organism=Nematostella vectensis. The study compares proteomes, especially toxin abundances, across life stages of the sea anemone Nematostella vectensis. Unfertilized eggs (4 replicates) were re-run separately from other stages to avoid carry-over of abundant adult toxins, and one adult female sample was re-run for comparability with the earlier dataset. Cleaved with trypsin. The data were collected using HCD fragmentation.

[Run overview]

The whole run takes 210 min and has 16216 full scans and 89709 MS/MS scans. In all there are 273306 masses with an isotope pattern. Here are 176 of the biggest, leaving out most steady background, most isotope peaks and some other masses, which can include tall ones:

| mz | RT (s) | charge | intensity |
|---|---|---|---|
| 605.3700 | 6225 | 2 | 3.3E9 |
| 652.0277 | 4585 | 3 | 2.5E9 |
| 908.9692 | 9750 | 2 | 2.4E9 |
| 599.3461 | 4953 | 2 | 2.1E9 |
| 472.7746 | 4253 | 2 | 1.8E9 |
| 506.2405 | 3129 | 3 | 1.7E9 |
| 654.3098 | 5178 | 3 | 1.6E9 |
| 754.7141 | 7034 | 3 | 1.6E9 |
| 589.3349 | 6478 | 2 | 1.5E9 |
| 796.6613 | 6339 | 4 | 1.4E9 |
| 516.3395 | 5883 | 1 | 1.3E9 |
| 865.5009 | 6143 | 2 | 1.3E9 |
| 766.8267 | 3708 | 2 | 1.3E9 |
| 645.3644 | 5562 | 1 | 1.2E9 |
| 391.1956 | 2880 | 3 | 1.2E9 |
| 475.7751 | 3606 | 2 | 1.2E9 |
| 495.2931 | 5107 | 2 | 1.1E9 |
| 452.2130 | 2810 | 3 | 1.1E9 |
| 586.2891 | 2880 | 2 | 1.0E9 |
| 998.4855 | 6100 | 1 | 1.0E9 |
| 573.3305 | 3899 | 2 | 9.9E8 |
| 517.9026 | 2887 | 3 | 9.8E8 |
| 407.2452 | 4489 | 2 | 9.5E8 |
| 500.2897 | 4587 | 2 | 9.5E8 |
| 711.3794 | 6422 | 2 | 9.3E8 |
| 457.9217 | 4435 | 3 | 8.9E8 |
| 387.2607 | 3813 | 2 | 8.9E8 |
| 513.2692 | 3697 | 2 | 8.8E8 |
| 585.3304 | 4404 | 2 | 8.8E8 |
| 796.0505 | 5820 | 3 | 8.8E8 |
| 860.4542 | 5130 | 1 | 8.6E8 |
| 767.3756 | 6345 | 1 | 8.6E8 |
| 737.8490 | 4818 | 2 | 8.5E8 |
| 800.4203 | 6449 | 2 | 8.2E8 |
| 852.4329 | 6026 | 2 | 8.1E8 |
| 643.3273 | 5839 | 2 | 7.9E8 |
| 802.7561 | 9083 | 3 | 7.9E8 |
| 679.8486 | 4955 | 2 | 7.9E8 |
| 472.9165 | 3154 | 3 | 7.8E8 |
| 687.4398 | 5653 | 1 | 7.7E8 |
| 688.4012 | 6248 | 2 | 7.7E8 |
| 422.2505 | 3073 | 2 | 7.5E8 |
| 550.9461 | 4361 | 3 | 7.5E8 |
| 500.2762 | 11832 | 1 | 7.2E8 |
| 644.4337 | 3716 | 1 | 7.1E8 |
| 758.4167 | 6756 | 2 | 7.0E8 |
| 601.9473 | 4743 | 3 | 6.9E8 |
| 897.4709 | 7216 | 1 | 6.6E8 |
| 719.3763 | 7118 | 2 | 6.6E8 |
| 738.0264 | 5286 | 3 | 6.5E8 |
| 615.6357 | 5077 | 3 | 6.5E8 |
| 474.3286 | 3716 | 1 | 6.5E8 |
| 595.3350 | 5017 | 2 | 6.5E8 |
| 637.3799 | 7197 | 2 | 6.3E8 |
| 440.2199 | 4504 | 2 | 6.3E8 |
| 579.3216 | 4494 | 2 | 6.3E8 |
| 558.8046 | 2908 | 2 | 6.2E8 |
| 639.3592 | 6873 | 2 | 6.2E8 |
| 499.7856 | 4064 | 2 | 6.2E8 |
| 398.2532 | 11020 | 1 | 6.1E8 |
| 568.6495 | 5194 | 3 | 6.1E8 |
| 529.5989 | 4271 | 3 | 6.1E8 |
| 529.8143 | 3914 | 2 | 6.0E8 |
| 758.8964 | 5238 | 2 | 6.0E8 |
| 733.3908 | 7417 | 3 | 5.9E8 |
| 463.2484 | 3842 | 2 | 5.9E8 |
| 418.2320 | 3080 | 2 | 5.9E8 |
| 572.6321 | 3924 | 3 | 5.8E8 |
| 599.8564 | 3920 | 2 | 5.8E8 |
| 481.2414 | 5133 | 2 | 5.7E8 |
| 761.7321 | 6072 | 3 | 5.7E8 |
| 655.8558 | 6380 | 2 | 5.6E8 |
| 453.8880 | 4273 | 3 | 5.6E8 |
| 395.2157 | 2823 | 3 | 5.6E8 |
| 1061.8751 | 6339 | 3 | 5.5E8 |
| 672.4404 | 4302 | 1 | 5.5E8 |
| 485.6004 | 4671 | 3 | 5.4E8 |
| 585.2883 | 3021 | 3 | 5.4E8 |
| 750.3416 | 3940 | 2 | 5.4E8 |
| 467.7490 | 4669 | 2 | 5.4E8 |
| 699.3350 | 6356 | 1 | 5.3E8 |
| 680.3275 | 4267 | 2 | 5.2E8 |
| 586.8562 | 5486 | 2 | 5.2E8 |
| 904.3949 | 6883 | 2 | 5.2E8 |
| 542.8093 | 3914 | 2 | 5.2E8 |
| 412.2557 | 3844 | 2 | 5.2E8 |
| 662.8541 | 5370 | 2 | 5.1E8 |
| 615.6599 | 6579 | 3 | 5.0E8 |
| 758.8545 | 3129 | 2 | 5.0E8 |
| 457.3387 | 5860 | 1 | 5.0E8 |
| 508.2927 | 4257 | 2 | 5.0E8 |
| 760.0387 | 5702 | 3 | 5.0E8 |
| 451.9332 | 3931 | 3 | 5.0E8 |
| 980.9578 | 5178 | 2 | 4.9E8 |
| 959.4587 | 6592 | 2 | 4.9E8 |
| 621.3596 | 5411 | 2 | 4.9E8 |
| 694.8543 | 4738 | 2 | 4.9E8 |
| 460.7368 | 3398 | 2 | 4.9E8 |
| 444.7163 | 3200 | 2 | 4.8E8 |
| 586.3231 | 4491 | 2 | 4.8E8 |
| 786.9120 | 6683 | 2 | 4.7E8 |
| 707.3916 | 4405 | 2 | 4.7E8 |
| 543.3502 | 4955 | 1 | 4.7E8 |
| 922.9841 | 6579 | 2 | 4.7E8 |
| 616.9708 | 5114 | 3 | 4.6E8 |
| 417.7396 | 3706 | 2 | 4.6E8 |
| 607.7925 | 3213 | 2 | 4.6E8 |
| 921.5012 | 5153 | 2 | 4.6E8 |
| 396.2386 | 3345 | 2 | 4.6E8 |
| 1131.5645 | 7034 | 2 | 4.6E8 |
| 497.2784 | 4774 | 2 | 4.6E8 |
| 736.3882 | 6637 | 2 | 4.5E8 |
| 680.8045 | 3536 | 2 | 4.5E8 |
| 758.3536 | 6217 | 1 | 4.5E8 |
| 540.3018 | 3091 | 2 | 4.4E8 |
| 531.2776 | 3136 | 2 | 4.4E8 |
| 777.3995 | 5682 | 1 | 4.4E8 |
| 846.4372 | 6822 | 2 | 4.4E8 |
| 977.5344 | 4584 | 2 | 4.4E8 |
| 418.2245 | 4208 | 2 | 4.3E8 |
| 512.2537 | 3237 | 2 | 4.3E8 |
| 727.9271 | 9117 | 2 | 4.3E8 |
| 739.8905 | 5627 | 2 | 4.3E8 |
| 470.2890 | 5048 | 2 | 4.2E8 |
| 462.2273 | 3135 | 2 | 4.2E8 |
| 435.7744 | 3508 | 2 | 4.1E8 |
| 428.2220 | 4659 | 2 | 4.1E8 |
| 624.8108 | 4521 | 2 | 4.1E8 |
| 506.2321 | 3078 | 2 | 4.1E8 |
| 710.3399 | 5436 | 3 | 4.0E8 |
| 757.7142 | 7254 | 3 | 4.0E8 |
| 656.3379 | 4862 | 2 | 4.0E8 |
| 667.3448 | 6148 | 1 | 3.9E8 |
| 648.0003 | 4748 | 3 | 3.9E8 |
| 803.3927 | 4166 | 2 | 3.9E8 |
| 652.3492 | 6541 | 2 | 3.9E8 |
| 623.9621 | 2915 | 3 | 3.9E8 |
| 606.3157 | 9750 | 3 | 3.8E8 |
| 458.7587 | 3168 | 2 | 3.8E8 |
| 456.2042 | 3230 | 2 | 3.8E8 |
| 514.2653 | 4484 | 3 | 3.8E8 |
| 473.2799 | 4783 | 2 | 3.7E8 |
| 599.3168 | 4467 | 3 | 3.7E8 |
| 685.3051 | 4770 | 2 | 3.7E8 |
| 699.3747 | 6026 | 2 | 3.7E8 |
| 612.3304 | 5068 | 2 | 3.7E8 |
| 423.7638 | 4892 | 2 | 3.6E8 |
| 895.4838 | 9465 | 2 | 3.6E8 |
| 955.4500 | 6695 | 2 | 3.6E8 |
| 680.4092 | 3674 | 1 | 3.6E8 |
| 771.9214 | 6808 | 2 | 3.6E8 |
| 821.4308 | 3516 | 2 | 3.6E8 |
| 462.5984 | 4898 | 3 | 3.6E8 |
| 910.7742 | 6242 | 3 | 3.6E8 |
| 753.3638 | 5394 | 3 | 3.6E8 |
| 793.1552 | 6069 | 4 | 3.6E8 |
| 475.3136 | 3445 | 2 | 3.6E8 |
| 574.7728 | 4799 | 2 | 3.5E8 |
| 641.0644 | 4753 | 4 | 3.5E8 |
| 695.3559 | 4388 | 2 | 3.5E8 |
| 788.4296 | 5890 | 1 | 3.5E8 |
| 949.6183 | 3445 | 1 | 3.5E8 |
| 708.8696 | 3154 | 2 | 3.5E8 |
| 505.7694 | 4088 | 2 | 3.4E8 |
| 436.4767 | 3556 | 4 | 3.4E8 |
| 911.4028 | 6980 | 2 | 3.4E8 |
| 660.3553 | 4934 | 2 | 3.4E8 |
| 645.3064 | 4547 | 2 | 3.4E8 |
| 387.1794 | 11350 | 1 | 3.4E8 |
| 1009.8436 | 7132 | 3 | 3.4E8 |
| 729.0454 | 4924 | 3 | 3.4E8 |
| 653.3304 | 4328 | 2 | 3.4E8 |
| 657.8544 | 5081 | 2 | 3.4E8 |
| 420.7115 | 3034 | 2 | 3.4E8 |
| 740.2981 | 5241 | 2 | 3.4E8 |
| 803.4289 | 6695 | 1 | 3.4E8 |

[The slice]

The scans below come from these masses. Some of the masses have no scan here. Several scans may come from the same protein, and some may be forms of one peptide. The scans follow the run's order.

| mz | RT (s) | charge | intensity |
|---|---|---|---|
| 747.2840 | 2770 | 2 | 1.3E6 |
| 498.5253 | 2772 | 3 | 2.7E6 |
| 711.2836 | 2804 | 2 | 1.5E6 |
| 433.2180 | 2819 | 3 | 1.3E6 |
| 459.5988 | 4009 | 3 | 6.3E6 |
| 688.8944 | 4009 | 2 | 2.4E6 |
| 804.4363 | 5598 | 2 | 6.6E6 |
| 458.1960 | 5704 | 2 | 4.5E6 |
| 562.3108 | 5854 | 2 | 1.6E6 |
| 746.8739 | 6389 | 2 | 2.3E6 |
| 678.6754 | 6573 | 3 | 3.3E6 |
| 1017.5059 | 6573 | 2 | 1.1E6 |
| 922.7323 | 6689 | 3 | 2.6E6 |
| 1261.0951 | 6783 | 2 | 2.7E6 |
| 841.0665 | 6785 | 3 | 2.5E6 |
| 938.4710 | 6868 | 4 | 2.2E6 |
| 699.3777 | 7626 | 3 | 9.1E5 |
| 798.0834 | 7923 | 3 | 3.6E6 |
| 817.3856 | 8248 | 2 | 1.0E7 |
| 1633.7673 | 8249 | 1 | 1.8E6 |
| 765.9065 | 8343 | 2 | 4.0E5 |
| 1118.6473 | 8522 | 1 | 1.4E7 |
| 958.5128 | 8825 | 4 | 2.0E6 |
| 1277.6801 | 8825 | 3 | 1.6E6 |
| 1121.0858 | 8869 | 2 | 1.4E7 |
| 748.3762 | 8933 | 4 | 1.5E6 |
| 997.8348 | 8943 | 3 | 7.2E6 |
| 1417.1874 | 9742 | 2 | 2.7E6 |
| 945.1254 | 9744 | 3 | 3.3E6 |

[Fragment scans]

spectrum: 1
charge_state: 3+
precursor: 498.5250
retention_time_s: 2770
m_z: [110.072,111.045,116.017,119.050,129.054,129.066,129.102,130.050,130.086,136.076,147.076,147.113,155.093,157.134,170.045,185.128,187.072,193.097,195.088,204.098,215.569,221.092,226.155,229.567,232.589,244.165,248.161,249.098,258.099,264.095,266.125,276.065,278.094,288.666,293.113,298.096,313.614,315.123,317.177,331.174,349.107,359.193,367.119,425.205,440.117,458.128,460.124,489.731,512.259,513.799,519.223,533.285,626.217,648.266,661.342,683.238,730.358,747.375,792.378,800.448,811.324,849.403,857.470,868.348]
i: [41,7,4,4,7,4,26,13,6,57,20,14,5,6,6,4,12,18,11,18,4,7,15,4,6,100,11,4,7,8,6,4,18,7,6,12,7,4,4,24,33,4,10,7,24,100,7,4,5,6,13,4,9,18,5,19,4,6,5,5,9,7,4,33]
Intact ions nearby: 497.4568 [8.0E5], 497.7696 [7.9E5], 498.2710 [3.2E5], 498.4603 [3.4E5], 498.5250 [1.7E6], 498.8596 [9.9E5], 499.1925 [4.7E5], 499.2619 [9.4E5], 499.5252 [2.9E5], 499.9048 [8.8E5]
Labelled peaks: y1 +K = 147.113; y2 +P = 244.165; y3 +D = 359.193; y4 +C(+57.02) = 519.223; y5 +E = 648.266; y6 +Y = 811.324; y7 +G = 868.348; b2 +HC(+57.02) = 298.096; b3 +C(+57.02) = 458.128; b3^2+ = 229.567; b4^2+ +P = 278.094; b5 +A = 626.217; b5^2+ = 313.614; b6 +G = 683.238; y1-18 = 129.102; y1-17 = 130.086; y2-18 = 226.155; b3-18 = 440.117; internal-AG = 129.066; internal-GY-28 = 193.097; internal-GY = 221.092; internal-C(+57.02)D = 276.065; internal-YE = 293.113; imm(H) = 110.072; imm(Y) = 136.076
Sequences that fit:
1. HC(+57.02)C(+57.02)PAGYEC(+57.02)DPK - 99%

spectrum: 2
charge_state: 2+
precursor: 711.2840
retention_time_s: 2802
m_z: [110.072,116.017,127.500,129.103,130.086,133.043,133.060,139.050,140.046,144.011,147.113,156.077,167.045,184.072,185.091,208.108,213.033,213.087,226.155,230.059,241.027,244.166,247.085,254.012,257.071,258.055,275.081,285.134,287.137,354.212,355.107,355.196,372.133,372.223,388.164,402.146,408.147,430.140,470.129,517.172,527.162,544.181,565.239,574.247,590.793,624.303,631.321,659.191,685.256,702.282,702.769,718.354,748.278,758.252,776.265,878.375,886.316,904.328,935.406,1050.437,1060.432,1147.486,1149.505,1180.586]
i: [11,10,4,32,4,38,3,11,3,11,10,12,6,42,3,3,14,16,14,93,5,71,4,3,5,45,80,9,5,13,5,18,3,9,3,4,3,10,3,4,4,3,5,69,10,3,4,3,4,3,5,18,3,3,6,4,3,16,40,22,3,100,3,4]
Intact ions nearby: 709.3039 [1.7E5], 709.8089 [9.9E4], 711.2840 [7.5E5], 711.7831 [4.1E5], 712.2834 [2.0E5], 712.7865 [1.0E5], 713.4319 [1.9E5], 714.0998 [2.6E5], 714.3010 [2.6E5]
Labelled peaks: y1 +K = 147.113; y2 +P = 244.166; y3 +Q = 372.223; y5 +C(+57.02)V = 631.321; y6 +S = 718.354; y8 +GC(+57.02) = 935.406; y9 +D = 1050.437; y10 +P = 1147.486; y10^2+ = 574.247; b2 +C(+57.02)N = 275.081; b3 +P = 372.133; b5 +DG = 544.181; y1-18 = 129.103; y1-17 = 130.086; y2-18 = 226.155; y3-18 = 354.212; y3-17 = 355.196; y10-18^2+ = 565.239; b2-18 = 257.071; b2-17 = 258.055; b3-17 = 355.107; b4-17 = 470.129; a1 = 133.043; a2 = 247.085; precursor-18^2+ = 702.282; precursor-17^2+ = 702.769; internal-PD-28 = 185.091; internal-PD = 213.087; internal-C(+57.02)VQ = 388.164; internal-PDGC(+57.02) = 430.140; internal-PDGC(+57.02)S = 517.172
Sequences that fit:
1. C(+57.02)NPDGC(+57.02)SC(+57.02)VQPK - 99%

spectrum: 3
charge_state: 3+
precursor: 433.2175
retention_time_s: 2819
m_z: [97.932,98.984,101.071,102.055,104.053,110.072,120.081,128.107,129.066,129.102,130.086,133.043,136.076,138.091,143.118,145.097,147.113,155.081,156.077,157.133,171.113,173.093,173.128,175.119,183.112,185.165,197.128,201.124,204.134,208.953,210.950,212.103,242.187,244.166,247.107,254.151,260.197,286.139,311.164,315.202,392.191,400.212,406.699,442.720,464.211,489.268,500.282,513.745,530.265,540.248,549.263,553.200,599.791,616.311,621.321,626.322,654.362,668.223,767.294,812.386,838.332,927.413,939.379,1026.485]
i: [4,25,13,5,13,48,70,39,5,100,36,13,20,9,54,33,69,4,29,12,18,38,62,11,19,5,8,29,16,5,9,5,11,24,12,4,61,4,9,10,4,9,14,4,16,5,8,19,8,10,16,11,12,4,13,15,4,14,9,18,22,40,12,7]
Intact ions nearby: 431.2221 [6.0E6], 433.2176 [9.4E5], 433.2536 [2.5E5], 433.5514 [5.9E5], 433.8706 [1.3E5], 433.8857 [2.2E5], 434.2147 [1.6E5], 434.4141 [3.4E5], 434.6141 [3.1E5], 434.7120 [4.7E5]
Labelled peaks: y1 +K = 147.113; y2 +I = 260.197; y4 +ND = 489.268; y5 +H = 626.322; y7 +GE = 812.386; y7^2+ = 406.699; y8 +D = 927.413; y8^2+ = 464.211; y9 +V = 1026.485; y9^2+ = 513.745; y10^2+ +A = 549.263; y11^2+ +T = 599.791; b2 +VT = 201.124; y1-18 = 129.102; y1-17 = 130.086; y2-18 = 242.187; b2-18 = 183.112; b3-18 = 254.151; a2 = 173.128; a3 = 244.166; internal-AV-28 = 143.118; internal-TA-28 = 145.097; internal-TA-18 = 155.081; internal-AV = 171.113; internal-TA = 173.093; internal-AVD = 286.139; imm(E) = 102.055; imm(H) = 110.072
Sequences that fit:
1. VTAVDGEHNDIK - 99%

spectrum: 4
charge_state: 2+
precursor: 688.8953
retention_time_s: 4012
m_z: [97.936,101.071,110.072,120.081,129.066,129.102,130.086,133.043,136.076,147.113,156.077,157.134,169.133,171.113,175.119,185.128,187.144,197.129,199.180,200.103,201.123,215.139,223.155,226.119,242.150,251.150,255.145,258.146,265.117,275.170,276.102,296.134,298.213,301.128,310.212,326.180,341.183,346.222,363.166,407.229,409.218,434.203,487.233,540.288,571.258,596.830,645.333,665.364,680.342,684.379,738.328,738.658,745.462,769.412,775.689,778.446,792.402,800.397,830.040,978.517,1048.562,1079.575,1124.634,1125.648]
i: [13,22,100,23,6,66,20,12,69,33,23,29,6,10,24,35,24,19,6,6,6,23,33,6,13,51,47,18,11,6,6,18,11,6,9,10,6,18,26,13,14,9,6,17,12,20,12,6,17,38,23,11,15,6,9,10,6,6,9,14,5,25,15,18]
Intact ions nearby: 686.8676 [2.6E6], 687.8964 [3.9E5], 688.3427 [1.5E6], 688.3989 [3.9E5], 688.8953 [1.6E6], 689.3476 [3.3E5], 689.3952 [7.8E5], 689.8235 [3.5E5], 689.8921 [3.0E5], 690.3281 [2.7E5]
Labelled peaks: y1 +K = 147.113; y2 +Q = 275.170; y6 = 778.446; y8 +AE = 978.517; y9 +T = 1079.575; y9^2+ = 540.288; y10^2+ +I = 596.830; b2 +AL = 185.128; b3 +I = 298.213; y1-18 = 129.102; y1-17 = 130.086; y2-17 = 258.146; a2 = 157.134; imm(Q) = 101.071; imm(F) = 120.081
Sequences that fit:
1. ALITAEKDFIQK - 99%

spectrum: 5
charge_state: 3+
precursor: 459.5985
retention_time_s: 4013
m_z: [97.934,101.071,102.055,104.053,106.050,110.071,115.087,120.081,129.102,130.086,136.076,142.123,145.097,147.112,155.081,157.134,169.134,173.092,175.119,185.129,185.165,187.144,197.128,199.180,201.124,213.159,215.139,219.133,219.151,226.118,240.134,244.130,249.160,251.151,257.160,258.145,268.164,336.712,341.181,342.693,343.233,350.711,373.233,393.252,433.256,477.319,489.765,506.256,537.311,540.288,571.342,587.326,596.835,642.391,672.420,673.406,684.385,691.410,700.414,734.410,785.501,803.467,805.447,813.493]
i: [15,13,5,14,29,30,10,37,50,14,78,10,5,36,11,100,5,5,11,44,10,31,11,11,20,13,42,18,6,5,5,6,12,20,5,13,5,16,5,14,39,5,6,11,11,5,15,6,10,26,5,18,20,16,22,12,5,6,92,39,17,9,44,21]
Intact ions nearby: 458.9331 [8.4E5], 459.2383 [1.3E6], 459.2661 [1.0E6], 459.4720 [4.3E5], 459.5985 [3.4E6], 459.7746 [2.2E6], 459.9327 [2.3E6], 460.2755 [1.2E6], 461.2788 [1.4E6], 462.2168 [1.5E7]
The same neutral mass as scan 4, at another charge and at about the same time. The peaks in common include scan 4's b2, y1, y9^2+ and y10^2+.
Labelled peaks: y1 +K = 147.112; y4^2+ +FIQ = 268.164; y8^2+ = 489.765; y9^2+ +T = 540.288; y10^2+ +I = 596.835; b2 +AL = 185.129; y1-18 = 129.102; y1-17 = 130.086; y2-18 = 257.160; y2-17 = 258.145; a2 = 157.134; imm(Q) = 101.071; imm(E) = 102.055; imm(F) = 120.081
Sequences that fit:
1. ALITAEKDFIQK - 90%

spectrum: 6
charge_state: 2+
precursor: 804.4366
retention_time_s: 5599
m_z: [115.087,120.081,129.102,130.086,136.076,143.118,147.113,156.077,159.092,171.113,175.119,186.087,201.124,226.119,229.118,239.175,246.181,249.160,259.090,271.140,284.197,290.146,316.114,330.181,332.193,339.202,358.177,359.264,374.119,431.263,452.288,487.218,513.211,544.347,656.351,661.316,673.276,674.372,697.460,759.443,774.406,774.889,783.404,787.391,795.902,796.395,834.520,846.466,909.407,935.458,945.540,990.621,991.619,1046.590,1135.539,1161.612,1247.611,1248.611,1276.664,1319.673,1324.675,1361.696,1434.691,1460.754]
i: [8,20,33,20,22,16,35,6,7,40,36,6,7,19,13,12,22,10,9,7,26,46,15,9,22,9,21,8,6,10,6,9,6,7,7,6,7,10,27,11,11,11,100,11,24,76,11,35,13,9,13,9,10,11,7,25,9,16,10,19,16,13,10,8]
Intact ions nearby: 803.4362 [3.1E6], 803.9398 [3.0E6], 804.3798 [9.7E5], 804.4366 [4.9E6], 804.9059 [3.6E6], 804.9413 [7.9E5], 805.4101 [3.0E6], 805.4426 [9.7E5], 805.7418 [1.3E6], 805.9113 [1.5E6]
Labelled peaks: y1 +K = 147.113; y3 +NA = 332.193; y4 +V = 431.263; y5 +L = 544.347; y7 +SQ = 759.443; y8 +S = 846.466; y9 +V = 945.540; y10 +T = 1046.590; y11 +D = 1161.612; y12 +Y = 1324.675; b2 +VA = 171.113; b3 +L = 284.197; b12 = 1276.664; y1-18 = 129.102; y1-17 = 130.086; y2-17 = 201.124; a2 = 143.118; imm(Y) = 136.076
Sequences that fit:
1. VALYDTVSSQLVNAK - 99%

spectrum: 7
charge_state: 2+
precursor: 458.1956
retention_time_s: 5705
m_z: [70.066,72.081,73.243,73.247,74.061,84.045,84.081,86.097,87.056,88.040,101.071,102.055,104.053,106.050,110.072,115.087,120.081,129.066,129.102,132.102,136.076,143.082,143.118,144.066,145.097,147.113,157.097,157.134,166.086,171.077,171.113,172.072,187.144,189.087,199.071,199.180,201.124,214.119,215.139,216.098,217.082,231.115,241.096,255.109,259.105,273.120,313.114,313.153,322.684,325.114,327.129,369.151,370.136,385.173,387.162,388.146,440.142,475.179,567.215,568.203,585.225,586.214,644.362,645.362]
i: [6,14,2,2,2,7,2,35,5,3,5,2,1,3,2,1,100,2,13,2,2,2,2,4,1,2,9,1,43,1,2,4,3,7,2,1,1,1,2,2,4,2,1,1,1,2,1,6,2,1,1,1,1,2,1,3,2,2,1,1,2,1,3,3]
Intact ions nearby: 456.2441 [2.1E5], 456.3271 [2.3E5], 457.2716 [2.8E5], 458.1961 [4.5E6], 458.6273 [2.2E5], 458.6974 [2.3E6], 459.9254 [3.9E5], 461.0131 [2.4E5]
Labelled peaks: no assignments
Sequences that fit: unidentified

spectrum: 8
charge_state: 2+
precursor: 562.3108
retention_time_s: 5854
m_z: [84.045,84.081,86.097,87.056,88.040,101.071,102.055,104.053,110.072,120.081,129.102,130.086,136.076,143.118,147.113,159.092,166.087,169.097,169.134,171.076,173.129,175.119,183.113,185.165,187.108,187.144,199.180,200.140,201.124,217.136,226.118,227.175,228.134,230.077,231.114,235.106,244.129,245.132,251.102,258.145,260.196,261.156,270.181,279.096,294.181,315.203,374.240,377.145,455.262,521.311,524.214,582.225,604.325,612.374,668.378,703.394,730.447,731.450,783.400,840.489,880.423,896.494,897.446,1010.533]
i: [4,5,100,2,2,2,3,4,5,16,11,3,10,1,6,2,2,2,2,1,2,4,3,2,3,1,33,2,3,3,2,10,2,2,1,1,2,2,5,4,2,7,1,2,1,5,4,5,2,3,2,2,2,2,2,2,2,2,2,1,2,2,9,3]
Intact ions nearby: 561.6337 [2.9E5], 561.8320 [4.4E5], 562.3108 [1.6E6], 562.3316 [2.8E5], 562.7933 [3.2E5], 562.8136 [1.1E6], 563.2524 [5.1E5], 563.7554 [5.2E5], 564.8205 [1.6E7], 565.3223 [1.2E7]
Labelled peaks: y1 +K = 147.113; y2 +N = 261.156; y3 +L = 374.240; y4 +F = 521.311; y5 +F = 668.378; y6 +D = 783.400; y7 +N = 897.446; y8 +L = 1010.533; b2 +IL = 227.175; y1-18 = 129.102; y1-17 = 130.086; y2-17 = 244.129; y7-17 = 880.423; a2 = 199.180; internal-LN-28 = 200.140; internal-LN = 228.134; internal-ND = 230.077; internal-NDF = 377.145; internal-NDFF = 524.214; imm(K-17) = 84.081; imm(L/I) = 86.097; imm(N) = 87.056; imm(D) = 88.040; imm(F) = 120.081
Sequences that fit:
1. ILNDFFLNK - 99%

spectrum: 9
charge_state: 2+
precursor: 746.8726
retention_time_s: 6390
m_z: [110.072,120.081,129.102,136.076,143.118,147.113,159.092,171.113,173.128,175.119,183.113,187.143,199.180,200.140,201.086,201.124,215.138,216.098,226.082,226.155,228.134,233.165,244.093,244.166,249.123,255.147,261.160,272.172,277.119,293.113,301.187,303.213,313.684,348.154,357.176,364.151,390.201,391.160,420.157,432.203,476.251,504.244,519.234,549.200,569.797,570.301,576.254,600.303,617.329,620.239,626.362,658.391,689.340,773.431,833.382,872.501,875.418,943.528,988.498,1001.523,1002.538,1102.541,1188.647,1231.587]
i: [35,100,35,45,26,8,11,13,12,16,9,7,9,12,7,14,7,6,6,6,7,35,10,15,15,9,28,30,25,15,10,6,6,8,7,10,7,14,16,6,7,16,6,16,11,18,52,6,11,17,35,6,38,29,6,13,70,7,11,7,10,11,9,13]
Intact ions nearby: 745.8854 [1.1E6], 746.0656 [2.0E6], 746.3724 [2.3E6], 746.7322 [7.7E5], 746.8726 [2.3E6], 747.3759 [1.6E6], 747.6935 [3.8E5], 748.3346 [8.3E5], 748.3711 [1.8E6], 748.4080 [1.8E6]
Labelled peaks: y1 +R = 175.119; y2 +P = 272.172; y3 +C(+57.02) = 432.203; y4 +S = 519.234; y5 +G = 576.254; y6 +L = 689.340; y7 +W = 875.418; y8 +I = 988.498; y9 +N = 1102.541; y10 +E = 1231.587; b2 +IF = 261.160; b3 +E = 390.201; b4 +N = 504.244; b5 +I = 617.329; y2-17 = 255.147; b5-17 = 600.303; a2 = 233.165; a4 = 476.251; internal-LG-28 = 143.118; internal-LG = 171.113; internal-NI-28 = 200.140; internal-EN-28 = 216.098; internal-EN-18 = 226.082; internal-NI = 228.134; internal-EN = 244.093; internal-FE-28 = 249.123; internal-FE = 277.119; internal-ENI = 357.176; internal-FEN = 391.160; imm(F) = 120.081; imm(W) = 159.092
Sequences that fit:
1. IFENIWLGSC(+57.02)PR with an M+1 precursor - 99%

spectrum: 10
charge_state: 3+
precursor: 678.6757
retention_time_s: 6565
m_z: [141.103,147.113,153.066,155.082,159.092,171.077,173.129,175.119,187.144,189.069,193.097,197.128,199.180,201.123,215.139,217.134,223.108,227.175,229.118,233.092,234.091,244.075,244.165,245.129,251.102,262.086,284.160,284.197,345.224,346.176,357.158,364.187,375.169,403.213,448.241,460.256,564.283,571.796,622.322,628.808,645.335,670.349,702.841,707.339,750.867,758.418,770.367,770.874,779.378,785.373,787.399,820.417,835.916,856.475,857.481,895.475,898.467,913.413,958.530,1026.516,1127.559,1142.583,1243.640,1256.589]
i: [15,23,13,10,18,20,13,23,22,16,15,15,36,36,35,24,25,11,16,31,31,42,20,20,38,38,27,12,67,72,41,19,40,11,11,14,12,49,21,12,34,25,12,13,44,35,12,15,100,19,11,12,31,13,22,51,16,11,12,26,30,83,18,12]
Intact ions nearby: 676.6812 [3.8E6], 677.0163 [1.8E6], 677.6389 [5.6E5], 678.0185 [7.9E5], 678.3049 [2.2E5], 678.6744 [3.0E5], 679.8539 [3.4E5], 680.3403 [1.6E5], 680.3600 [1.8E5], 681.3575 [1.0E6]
Labelled peaks: y1 +R = 175.119; y3 +GI = 345.224; y4 +D = 460.256; y6 +NA = 645.335; y7 +L = 758.418; y8 +H = 895.475; y8^2+ = 448.241; y9 +M = 1026.516; y10 +T = 1127.559; y10^2+ = 564.283; y11^2+ +E = 628.808; y13^2+ +PF = 750.867; y14^2+ +G = 779.378; y15^2+ +I = 835.916; b2 +YS = 251.102; b3 +L = 364.187; y14-18^2+ = 770.367; b2-18 = 233.092; b3-18 = 346.176; a2 = 223.108; internal-GP = 155.082; internal-SL-28 = 173.129; internal-LI-28 = 199.180; internal-SL = 201.123; internal-PF-28 = 217.134; internal-LI = 227.175; internal-PF = 245.129; internal-LIG = 284.197; y14-18^2+ iso1 = 770.874
Sequences that fit:
1. YSLIGPFETMHLNADGIR - 99%
Further peaks fit a co-eluting peptide: C(+57.02)TLISTITPFIDHESGIK [z=3] - y1 = 147.113; b2 = 262.086; b3 = 375.169; y6 = 670.349; y8 = 898.467; y10 = 1142.583; y11 = 1243.640

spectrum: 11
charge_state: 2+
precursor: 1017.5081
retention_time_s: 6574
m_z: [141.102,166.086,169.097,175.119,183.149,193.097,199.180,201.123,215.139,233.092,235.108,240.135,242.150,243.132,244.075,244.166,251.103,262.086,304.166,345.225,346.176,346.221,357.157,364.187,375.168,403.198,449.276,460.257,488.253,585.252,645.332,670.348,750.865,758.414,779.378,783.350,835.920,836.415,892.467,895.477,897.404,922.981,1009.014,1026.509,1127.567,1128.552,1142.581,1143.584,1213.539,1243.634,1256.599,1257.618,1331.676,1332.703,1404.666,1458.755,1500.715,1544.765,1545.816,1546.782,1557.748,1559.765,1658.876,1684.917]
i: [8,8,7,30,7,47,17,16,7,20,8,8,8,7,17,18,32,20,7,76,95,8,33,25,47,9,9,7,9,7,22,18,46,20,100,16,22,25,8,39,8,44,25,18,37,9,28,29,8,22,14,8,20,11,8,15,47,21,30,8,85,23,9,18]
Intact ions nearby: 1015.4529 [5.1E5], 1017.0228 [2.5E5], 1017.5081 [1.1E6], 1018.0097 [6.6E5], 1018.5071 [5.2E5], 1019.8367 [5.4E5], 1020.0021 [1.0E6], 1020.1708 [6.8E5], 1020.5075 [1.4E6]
Same neutral mass as scan 10, in a different charge state and at about the same time. Shared peaks include that scan's y6, y7, y8, y9, y10, y13^2+, y14^2+ and y15^2+.
Labelled peaks: y1 +R = 175.119; y3 +GI = 345.225; y4 +D = 460.257; y6 +NA = 645.332; y7 +L = 758.414; y8 +H = 895.477; y9 +M = 1026.509; y10 +T = 1127.567; y11 +E = 1256.599; y13 +PF = 1500.715; y13^2+ = 750.865; y14 +G = 1557.748; y14^2+ = 779.378; y15^2+ +I = 835.920; y16^2+ +L = 892.467; b2 +YS = 251.103; b3 +L = 364.187; b2-18 = 233.092; b3-18 = 346.176; internal-SL = 201.123; y15^2+ iso1 = 836.415
Sequences that fit:
1. YSLIGPFETMHLNADGIR - 99%

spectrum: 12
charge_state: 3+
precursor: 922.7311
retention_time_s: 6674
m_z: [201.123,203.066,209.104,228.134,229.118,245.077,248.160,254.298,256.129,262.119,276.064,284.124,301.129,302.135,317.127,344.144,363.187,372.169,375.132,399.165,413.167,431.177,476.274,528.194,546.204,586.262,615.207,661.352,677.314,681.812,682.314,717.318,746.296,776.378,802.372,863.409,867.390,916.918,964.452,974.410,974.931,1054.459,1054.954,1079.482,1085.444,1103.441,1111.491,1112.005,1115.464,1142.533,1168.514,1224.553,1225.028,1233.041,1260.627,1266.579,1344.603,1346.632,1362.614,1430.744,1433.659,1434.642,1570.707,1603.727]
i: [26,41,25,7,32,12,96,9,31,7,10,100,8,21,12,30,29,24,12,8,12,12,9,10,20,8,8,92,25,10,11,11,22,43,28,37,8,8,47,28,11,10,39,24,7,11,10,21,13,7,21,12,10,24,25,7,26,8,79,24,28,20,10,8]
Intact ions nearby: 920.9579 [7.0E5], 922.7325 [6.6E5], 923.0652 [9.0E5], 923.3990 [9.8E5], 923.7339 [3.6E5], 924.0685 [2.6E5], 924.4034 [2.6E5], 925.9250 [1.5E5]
Labelled peaks: y2 +TK = 248.160; y3 +D = 363.187; y4 +L = 476.274; y7 +GGA = 661.352; y8 +D = 776.378; y9 +S = 863.409; y10 +T = 964.452; y11 +D = 1079.482; y13 +PW = 1362.614; y13^2+ = 681.812; y14 +A = 1433.659; y15 +H = 1570.707; y16^2+ +Y = 867.390; y17^2+ +V = 916.918; y19^2+ +C(+57.02)D = 1054.459; y21^2+ +DL = 1168.514; y22^2+ +E = 1233.041; b2 +DS = 203.066; b3 +V = 302.135; b4 +E = 431.177; b5 +D = 546.204; y13-18 = 1344.603; b3-18 = 284.124; b4-18 = 413.167; b5-18 = 528.194; internal-VE-28 = 201.123; internal-HA = 209.104; internal-VE = 229.118; internal-ED = 245.077; internal-C(+57.02)D = 276.064; internal-YH = 301.129; internal-VED = 344.144; internal-YHA = 372.169; internal-C(+57.02)DV = 375.132; internal-PWD = 399.165; y13^2+ iso1 = 682.314
Sequences that fit:
1. DSVEDLC(+57.02)DVYHAPWDTSDGGALDTK - 99%

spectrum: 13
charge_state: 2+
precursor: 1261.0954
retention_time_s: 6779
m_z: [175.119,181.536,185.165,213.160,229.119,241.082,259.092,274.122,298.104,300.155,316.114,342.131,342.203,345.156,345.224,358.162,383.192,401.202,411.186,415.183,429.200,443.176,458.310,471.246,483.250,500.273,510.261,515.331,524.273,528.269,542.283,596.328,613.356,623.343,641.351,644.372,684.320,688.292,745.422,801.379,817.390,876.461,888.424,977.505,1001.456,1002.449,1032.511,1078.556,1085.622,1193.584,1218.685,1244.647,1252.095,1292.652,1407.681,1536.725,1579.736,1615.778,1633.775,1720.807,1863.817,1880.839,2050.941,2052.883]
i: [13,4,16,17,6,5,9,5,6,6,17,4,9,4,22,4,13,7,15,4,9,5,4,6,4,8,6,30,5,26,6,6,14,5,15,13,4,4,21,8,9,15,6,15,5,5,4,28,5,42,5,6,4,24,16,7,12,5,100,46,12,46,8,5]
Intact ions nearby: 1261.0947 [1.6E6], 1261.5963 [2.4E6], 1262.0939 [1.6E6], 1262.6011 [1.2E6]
Labelled peaks: y1 +R = 175.119; y3 +GL = 345.224; y4 +L = 458.310; y5 +G = 515.331; y6 +E = 644.372; y7 +T = 745.422; y8 +M = 876.461; y9 +T = 977.505; y10 +T = 1078.556; y11 +D = 1193.584; y12 +V = 1292.652; y13 +D = 1407.681; y14 +E = 1536.725; y15 +P = 1633.775; y15^2+ = 817.390; y16 +S = 1720.807; y17 +C(+57.02) = 1880.839; y19 +GI = 2050.941; b2 +LV = 213.160; b3 +E = 342.203; b4 +E = 471.246; b5 +G = 528.269; b6 +I = 641.351; b7 +C(+57.02) = 801.379; y15-18 = 1615.778; y17-17 = 1863.817; b5-18 = 510.261; b6-18 = 623.343; a2 = 185.165; a5 = 500.273; a6 = 613.356; precursor-18^2+ = 1252.095; internal-VE = 229.119; internal-EE-18 = 241.082; internal-EE = 259.092; internal-IC(+57.02) = 274.122; internal-EEG-18 = 298.104; internal-EGI = 300.155; internal-EEG = 316.114; internal-PED = 342.131; internal-VEE = 358.162; internal-TEGL = 401.202; internal-VEEG = 415.183; internal-EEGI = 429.200
Sequences that fit:
1. LVEEGIC(+57.02)SPEDVDTTMTEGLGLR - 99%

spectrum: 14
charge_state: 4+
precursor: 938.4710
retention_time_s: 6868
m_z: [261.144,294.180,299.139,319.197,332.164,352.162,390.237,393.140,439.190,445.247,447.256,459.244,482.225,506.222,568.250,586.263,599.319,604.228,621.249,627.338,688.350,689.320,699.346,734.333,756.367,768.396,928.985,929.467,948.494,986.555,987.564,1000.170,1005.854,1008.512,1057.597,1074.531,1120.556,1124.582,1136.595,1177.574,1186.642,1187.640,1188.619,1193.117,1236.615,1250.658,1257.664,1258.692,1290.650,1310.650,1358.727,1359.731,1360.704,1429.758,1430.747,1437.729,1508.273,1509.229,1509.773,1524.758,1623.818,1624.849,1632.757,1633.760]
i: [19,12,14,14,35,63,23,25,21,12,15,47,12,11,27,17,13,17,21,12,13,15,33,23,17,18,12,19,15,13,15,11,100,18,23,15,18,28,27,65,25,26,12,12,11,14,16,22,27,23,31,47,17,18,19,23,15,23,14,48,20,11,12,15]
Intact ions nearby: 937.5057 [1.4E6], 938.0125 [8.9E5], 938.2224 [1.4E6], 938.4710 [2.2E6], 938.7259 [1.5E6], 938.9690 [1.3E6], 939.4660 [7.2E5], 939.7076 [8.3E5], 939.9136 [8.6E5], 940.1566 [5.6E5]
Labelled peaks: no assignments
Sequences that fit: unidentified

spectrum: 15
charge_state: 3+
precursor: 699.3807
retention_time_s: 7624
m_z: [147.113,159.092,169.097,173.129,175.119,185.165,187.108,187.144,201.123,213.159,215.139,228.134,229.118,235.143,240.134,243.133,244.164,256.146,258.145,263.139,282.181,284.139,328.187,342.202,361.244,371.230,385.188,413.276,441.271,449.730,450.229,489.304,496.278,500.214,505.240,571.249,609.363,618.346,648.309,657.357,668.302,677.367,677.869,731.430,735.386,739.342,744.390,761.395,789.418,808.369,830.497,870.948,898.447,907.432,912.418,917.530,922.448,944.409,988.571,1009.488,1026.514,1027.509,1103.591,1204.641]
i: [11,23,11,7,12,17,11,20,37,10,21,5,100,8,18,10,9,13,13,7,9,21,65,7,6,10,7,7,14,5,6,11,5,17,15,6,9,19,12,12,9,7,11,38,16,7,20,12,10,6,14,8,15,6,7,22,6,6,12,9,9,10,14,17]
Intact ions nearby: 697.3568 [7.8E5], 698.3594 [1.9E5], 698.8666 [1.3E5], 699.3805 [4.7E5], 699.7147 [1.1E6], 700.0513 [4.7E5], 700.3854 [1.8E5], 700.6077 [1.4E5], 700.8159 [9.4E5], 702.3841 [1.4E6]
Labelled peaks: y1 +K = 147.113; y3 +TI = 361.244; y4 +Q = 489.304; y5 +E = 618.346; y6 +I = 731.430; y7 +V = 830.497; y8 +S = 917.530; y9 +A = 988.571; y10 +D = 1103.591; y11 +T = 1204.641; y13^2+ +PW = 744.390; b2 +VE = 229.118; b3 +V = 328.187; b4 +I = 441.271; b6 +PA = 609.363; y13-18^2+ = 735.386; a2 = 201.123; a4 = 413.276; internal-PA = 169.097; internal-VI-28 = 185.165; internal-SV = 187.108; internal-TI-28 = 187.144; internal-VI = 213.159; internal-TI = 215.139; internal-ASV-18 = 240.134; internal-IE = 243.133; internal-PW-28 = 256.146; internal-ASV = 258.145; internal-IPA = 282.181; internal-PW = 284.139; internal-EVI = 342.202; internal-ASVI = 371.230; internal-PWT = 385.188; internal-PWTD = 500.214; internal-PWTDA = 571.249; internal-PAPWTD = 668.302; imm(W) = 159.092
Sequences that fit:
1. VEVIPAPWTDASVIEQTIK - 99%

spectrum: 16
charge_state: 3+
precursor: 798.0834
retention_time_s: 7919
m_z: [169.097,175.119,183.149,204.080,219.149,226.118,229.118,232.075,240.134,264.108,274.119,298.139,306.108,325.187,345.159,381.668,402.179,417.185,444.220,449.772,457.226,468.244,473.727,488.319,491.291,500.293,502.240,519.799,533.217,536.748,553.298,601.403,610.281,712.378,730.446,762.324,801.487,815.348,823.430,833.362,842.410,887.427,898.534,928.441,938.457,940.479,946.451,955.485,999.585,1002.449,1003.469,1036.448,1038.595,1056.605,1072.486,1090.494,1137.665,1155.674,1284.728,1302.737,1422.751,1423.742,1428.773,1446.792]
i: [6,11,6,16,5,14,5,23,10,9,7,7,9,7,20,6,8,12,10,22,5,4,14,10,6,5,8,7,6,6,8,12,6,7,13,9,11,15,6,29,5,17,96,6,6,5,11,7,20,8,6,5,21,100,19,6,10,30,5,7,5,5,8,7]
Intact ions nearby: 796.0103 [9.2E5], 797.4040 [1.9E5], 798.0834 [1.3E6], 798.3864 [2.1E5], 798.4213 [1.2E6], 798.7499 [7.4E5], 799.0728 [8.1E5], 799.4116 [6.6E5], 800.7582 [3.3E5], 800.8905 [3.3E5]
Labelled peaks: y1 +R = 175.119; y4 +SLI = 488.319; y5 +I = 601.403; y6 +E = 730.446; y7 +A = 801.487; y8 +P = 898.534; y8^2+ = 449.772; y9 +T = 999.585; y9^2+ = 500.293; y10 +G = 1056.605; y11 +V = 1155.674; y12 +F = 1302.737; y14 +GS = 1446.792; b2 +C(+57.02)A = 232.075; b3 +L = 345.159; b4 +G = 402.179; b5 +M = 533.217; b8 +TAG = 762.324; b9 +A = 833.362; b10 +I = 946.451; b11 +G = 1003.469; b12 +S = 1090.494; y9-18^2+ = 491.291; y10-18 = 1038.595; y10-18^2+ = 519.799; y11-18 = 1137.665; y12-18 = 1284.728; y14-18 = 1428.773; b9-18 = 815.348; b10-18 = 928.441; b12-18 = 1072.486; a2 = 204.080; internal-PA = 169.097; internal-PAE = 298.139
Sequences that fit:
1. C(+57.02)ALGMTAGAIGSFVGTPAEISLIR - 99%

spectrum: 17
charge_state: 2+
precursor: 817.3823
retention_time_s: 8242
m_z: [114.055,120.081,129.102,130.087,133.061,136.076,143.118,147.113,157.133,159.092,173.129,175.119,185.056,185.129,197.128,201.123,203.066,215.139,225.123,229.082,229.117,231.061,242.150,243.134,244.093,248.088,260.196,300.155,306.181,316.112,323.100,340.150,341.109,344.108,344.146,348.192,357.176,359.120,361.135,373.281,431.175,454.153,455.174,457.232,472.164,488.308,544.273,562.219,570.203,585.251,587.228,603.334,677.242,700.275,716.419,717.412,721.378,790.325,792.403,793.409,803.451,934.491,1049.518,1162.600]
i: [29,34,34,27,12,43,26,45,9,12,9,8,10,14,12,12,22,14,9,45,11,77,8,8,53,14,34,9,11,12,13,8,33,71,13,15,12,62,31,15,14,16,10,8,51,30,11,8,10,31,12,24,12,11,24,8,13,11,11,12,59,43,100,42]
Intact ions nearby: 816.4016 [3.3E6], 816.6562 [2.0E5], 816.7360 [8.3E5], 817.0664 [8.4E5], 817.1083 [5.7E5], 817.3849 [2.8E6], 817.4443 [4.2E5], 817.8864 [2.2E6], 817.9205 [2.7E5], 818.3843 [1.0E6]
Labelled peaks: y1 +K = 147.113; y2 +I = 260.196; y3 +I = 373.281; y4 +D = 488.308; y5 +D = 603.334; y6 +L = 716.419; y7 +S = 803.451; y8 +M = 934.491; y9 +D = 1049.518; y10 +L = 1162.600; b1 +(+42.01)-A = 114.055; b2 +D = 229.082; b3 +D = 344.108; b4 +Q = 472.164; b5 +L = 585.251; b6 +D = 700.275; y1-18 = 129.102; y1-17 = 130.087; b4-18 = 454.153; a3 = 316.112; internal-SL-28 = 173.129; internal-SL = 201.123; internal-DD-28 = 203.066; internal-LD = 229.117; internal-DD = 231.061; internal-QL = 242.150; internal-DQ = 244.093; internal-LDD = 344.146; internal-DQL = 357.176; internal-DDQ = 359.120; internal-SLDD = 431.175; internal-LDDI = 457.232
Sequences that fit:
1. (+42.01)-ADDQLDMSLDDIIK - 99%

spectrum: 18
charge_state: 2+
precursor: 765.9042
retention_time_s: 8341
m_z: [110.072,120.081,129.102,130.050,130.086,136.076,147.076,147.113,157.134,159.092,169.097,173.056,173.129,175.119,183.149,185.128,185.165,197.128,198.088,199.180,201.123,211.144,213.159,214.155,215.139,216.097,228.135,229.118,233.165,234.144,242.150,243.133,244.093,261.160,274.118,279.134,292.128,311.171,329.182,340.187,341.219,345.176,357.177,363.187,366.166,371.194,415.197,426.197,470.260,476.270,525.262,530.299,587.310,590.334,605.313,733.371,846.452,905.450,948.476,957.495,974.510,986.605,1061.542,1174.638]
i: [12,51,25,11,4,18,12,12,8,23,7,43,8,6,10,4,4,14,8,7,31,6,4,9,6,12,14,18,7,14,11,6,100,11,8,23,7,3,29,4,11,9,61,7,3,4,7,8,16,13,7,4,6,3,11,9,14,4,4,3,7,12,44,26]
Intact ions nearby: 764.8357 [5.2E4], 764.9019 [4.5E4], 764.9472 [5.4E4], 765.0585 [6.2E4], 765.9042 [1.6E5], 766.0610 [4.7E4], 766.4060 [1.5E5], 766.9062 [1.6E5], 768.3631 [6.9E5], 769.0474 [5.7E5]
Labelled peaks: y1 +K = 147.113; y2 +S = 234.144; y3 +E = 363.187; y4 +L = 476.270; y5 +E = 605.313; y6 +Q = 733.371; y7 +L = 846.452; y8 +Q = 974.510; y9 +S = 1061.542; y10 +I = 1174.638; b1 +(+43.01)-E = 173.056; b2 +A = 244.093; b3 +I = 357.177; b4 +I = 470.260; y1-18 = 129.102; y1-17 = 130.086; y3-18 = 345.176; y5-18 = 587.310; y8-17 = 957.495; a2 = 216.097; a3 = 329.182; internal-AI-28 = 157.134; internal-IS-28 = 173.129; internal-AI = 185.128; internal-IS = 201.123; internal-QL-28 = 214.155; internal-EL-28 = 215.139; internal-QL = 242.150; internal-EL = 243.133; internal-LQE = 371.194
Sequences that fit:
1. (+43.01)-EAIISQLQELESK - 90%

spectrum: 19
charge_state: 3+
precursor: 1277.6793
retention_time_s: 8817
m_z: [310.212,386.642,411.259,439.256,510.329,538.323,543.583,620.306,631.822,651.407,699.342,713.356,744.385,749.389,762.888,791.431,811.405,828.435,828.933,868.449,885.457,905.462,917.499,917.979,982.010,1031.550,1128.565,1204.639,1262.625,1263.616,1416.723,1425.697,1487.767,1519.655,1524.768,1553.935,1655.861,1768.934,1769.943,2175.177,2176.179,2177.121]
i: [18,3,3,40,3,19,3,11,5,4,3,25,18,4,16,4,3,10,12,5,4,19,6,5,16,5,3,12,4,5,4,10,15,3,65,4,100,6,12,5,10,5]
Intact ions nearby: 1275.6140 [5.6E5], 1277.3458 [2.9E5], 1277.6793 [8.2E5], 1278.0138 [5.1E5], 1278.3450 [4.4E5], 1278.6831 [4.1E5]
Labelled peaks: y11 = 1204.639; y13 +PW = 1487.767; y13^2+ = 744.385; y15 +PA = 1655.861; y15^2+ = 828.435; y16 +I = 1768.934; b7 = 791.431; b8 +N = 905.462; b11 +PPY = 1262.625; b11^2+ = 631.822; b12 +Y = 1425.697; b12^2+ = 713.356; b13 +V = 1524.768; b13^2+ = 762.888; b14^2+ +P = 811.405; b16^2+ +LV = 917.499; b17^2+ +E = 982.010; b18^2+ +V = 1031.550; b19 +I = 2175.177; y32-18^2+ = 1769.943; internal-VPL = 310.212; internal-PLVE = 439.256; internal-PLVEV = 538.323; internal-PPYYV = 620.306; internal-PLVEVI = 651.407; y15^2+ iso1 = 828.933; b19 iso1 = 2176.179
Sequences that fit:
1. C(+57.02)IVAHPINPPYYVPLVEVIPAPWTDASVIEQTIK with an M+1 precursor - 90%

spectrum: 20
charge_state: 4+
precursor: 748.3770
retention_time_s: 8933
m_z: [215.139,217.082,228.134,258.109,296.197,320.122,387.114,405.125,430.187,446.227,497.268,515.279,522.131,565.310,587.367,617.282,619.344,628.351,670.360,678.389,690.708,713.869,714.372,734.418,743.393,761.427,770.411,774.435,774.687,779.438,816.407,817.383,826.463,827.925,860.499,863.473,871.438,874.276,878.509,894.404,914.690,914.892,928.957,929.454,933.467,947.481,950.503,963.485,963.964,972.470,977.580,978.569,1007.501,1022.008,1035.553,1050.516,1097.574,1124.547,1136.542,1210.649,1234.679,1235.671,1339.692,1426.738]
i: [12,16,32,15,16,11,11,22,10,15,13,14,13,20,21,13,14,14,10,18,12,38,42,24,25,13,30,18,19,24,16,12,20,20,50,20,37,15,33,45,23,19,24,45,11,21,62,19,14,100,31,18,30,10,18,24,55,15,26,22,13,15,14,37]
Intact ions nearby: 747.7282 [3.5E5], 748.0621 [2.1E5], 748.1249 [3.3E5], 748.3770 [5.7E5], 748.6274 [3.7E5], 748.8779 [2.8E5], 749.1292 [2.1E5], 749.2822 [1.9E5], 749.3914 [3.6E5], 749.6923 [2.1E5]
Labelled peaks: y5 = 587.367; y7 +EF = 863.473; y8 +S = 950.503; y9 +F = 1097.574; y10 +L = 1210.649; y11 +E = 1339.692; y11^2+ = 670.360; y12 +S = 1426.738; y12^2+ = 713.869; y13^2+ +I = 770.411; y14^2+ +D = 827.925; y15^2+ +S = 871.438; y16^2+ +D = 928.957; y17^2+ +S = 972.470; y18^2+ +V = 1022.008; y19^2+ +G = 1050.516; b5 = 515.279; b7 +LD = 743.393; b9 +FG = 947.481; y8-17 = 933.467; y17-17^2+ = 963.964; b3-18 = 296.197; b5-18 = 497.268; internal-SE = 217.082; internal-NL = 228.134; internal-DFG = 320.122; internal-SDSD = 405.125; y12^2+ iso1 = 714.372; y16^2+ iso1 = 929.454
Sequences that fit:
1. LSISNLDFGVSDSDISELFSEFGQVKR with an M+1 precursor - 99%

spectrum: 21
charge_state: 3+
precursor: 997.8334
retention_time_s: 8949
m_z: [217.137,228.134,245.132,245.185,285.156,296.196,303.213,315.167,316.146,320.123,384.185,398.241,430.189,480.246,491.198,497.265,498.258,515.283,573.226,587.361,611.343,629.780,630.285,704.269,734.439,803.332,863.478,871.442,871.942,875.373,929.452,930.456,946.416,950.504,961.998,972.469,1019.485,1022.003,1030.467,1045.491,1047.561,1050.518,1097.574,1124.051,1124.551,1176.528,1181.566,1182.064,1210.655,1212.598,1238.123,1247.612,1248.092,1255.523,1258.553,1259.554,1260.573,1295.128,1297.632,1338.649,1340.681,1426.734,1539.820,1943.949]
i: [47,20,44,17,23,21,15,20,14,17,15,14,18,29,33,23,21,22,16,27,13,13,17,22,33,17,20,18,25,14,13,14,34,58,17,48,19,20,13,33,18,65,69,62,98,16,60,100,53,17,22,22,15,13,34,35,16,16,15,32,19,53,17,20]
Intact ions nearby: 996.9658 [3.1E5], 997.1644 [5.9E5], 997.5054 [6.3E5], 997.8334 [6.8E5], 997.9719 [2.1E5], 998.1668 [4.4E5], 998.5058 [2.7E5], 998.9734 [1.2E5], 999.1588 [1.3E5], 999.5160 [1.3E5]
Labelled peaks: y2 +KR = 303.213; y5 +GQV = 587.361; y6 +F = 734.439; y7 +E = 863.478; y8 +S = 950.504; y9 +F = 1097.574; y10 +L = 1210.655; y12 +SE = 1426.734; y13 +I = 1539.820; y15^2+ +SD = 871.442; y17 +SD = 1943.949; y17^2+ = 972.469; y18^2+ +V = 1022.003; y19^2+ +G = 1050.518; y20^2+ +F = 1124.051; y21^2+ +D = 1181.566; y22^2+ +L = 1238.123; y23^2+ +N = 1295.128; y24^2+ +S = 1338.649; b5 = 515.283; b3-18 = 296.196; b5-18 = 497.265; b5-17 = 498.258; b6-17 = 611.343; b9-17 = 930.456; internal-NL = 228.134; internal-GQV = 285.156; internal-ISN = 315.167; internal-DFG = 320.123; y15^2+ iso1 = 871.942; y20^2+ iso1 = 1124.551; y21^2+ iso1 = 1182.064
Sequences that fit:
1. LSISNLDFGVSDSDISELFSEFGQVKR with an M+2 precursor - 99%

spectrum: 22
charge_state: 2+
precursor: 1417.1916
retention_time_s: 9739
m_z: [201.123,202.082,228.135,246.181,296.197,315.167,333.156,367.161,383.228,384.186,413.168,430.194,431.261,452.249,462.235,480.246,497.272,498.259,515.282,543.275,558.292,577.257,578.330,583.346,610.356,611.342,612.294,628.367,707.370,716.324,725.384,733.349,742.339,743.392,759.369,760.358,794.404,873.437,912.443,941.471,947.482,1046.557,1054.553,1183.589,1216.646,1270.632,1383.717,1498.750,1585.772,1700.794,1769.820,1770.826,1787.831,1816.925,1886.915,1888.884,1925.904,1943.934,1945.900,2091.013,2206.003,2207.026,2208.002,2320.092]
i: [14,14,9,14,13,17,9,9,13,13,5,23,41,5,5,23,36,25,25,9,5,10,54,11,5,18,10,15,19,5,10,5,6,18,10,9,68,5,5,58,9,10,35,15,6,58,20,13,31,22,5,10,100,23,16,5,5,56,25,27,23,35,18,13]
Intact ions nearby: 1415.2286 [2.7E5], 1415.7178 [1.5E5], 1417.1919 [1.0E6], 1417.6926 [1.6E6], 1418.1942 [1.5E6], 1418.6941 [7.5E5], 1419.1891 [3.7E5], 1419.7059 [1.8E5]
Labelled peaks: y2 +VK = 246.181; y4 +GQ = 431.261; y5 +F = 578.330; y6 +E = 707.370; y7 +S = 794.404; y8 +F = 941.471; y9 +L = 1054.553; y10 +E = 1183.589; y11 +S = 1270.632; y12 +I = 1383.717; y13 +D = 1498.750; y14 +S = 1585.772; y15 +D = 1700.794; y16 +S = 1787.831; y17 +V = 1886.915; y18 +G = 1943.934; y20 +DF = 2206.003; b2 +LS = 201.123; b5 +ISN = 515.282; b6 +L = 628.367; b7 +D = 743.392; b9 +FG = 947.482; b10 +V = 1046.557; y16-18 = 1769.820; y18-18 = 1925.904; b3-18 = 296.197; b4-18 = 383.228; b5-18 = 497.272; b5-17 = 498.259; b6-18 = 610.356; b6-17 = 611.342; b7-18 = 725.384; b8-17 = 873.437; internal-SN = 202.082; internal-NL = 228.135; internal-ISN = 315.167; internal-FGQ = 333.156; internal-SNLD = 430.194; y16-18 iso1 = 1770.826
Sequences that fit:
1. LSISNLDFGVSDSDISELFSEFGQVK - 99%

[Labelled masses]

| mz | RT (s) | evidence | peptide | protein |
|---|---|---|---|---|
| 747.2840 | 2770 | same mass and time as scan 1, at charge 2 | HC(+57.02)C(+57.02)PAGYEC(+57.02)DPK | Granulins domain-containing protein (A7SM19) |
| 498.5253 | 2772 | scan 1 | HC(+57.02)C(+57.02)PAGYEC(+57.02)DPK | Granulins domain-containing protein (A7SM19) |
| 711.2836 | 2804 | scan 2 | C(+57.02)NPDGC(+57.02)SC(+57.02)VQPK | Granulins domain-containing protein (A7SM19) |
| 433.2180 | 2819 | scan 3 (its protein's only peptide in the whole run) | VTAVDGEHNDIK | RanBD1 domain-containing protein (A7S148) (rests on one peptide) |
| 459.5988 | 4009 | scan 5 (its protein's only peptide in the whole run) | ALITAEKDFIQK | Uncharacterized protein (A7SVW9) (rests on one peptide) |
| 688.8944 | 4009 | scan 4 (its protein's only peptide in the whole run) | ALITAEKDFIQK | Uncharacterized protein (A7SVW9) (rests on one peptide) |
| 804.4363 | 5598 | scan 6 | VALYDTVSSQLVNAK | Lambda-crystallin homolog (A7SBT1) |
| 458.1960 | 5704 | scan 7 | no label | - |
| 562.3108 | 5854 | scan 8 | ILNDFFLNK | Metaxin 2 (A7SPN8) |
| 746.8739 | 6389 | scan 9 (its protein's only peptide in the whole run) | IFENIWLGSC(+57.02)PR with an M+1 precursor | Uncharacterized protein (A7SVW9) (rests on one peptide) |
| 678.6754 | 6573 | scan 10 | YSLIGPFETMHLNADGIR | Lambda-crystallin homolog (A7SBT1) |
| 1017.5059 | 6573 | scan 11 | YSLIGPFETMHLNADGIR | Lambda-crystallin homolog (A7SBT1) |
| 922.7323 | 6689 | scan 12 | DSVEDLC(+57.02)DVYHAPWDTSDGGALDTK | Granulins domain-containing protein (A7SM19) |
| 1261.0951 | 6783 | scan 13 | LVEEGIC(+57.02)SPEDVDTTMTEGLGLR | Lambda-crystallin homolog (A7SBT1) |
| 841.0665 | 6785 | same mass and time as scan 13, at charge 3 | LVEEGIC(+57.02)SPEDVDTTMTEGLGLR | Lambda-crystallin homolog (A7SBT1) |
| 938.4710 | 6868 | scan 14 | no label | - |
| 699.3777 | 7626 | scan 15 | VEVIPAPWTDASVIEQTIK | Lambda-crystallin homolog (A7SBT1) |
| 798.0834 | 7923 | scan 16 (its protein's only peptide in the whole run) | C(+57.02)ALGMTAGAIGSFVGTPAEISLIR | Mitochondrial 2-oxoglutarate/malate carrier protein (A7RL59) (rests on one peptide) |
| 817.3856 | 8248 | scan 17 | (+42.01)-ADDQLDMSLDDIIK | RRM domain-containing protein (A7SPU8) |
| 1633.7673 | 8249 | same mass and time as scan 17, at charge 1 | (+42.01)-ADDQLDMSLDDIIK | RRM domain-containing protein (A7SPU8) |
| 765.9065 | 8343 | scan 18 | (+43.01)-EAIISQLQELESK | Lambda-crystallin homolog (A7SBT1) |
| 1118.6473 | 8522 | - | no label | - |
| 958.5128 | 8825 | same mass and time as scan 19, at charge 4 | C(+57.02)IVAHPINPPYYVPLVEVIPAPWTDASVIEQTIK with an M+1 precursor | Lambda-crystallin homolog (A7SBT1) |
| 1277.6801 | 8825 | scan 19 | C(+57.02)IVAHPINPPYYVPLVEVIPAPWTDASVIEQTIK with an M+1 precursor | Lambda-crystallin homolog (A7SBT1) |
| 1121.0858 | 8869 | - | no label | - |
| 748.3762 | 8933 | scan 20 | LSISNLDFGVSDSDISELFSEFGQVKR with an M+1 precursor | RRM domain-containing protein (A7SPU8) |
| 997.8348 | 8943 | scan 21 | LSISNLDFGVSDSDISELFSEFGQVKR with an M+2 precursor | RRM domain-containing protein (A7SPU8) |
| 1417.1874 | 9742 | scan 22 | LSISNLDFGVSDSDISELFSEFGQVK | RRM domain-containing protein (A7SPU8) |
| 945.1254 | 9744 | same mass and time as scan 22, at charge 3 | LSISNLDFGVSDSDISELFSEFGQVK | RRM domain-containing protein (A7SPU8) |

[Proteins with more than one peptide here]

- Scans 1, 2 and 12: 3 peptides of Granulins domain-containing protein (NEMVEDRAFT_v1g214367, A7SM19). These scans cover residues 253-277 and 659-682 of its 686 residues.
- Scans 4, 5 and 9: 2 peptides of Uncharacterized protein (NEMVEDRAFT_v1g194103, A7SVW9). These scans cover residues 154-165 and 300-311 of its 324 residues.
- Scans 6, 10, 11, 13, 15, 18 and 19: 6 peptides of Lambda-crystallin homolog (NEMVEDRAFT_v1g168735, A7SBT1). These scans cover residues 33-60, 145-178 and 213-253 of its 322 residues.
- Scans 17, 20, 21 and 22: 3 peptides of RRM domain-containing protein (NEMVEDRAFT_v1g126384, A7SPU8). These scans cover residues 2-15 and 95-121 of its 169 residues.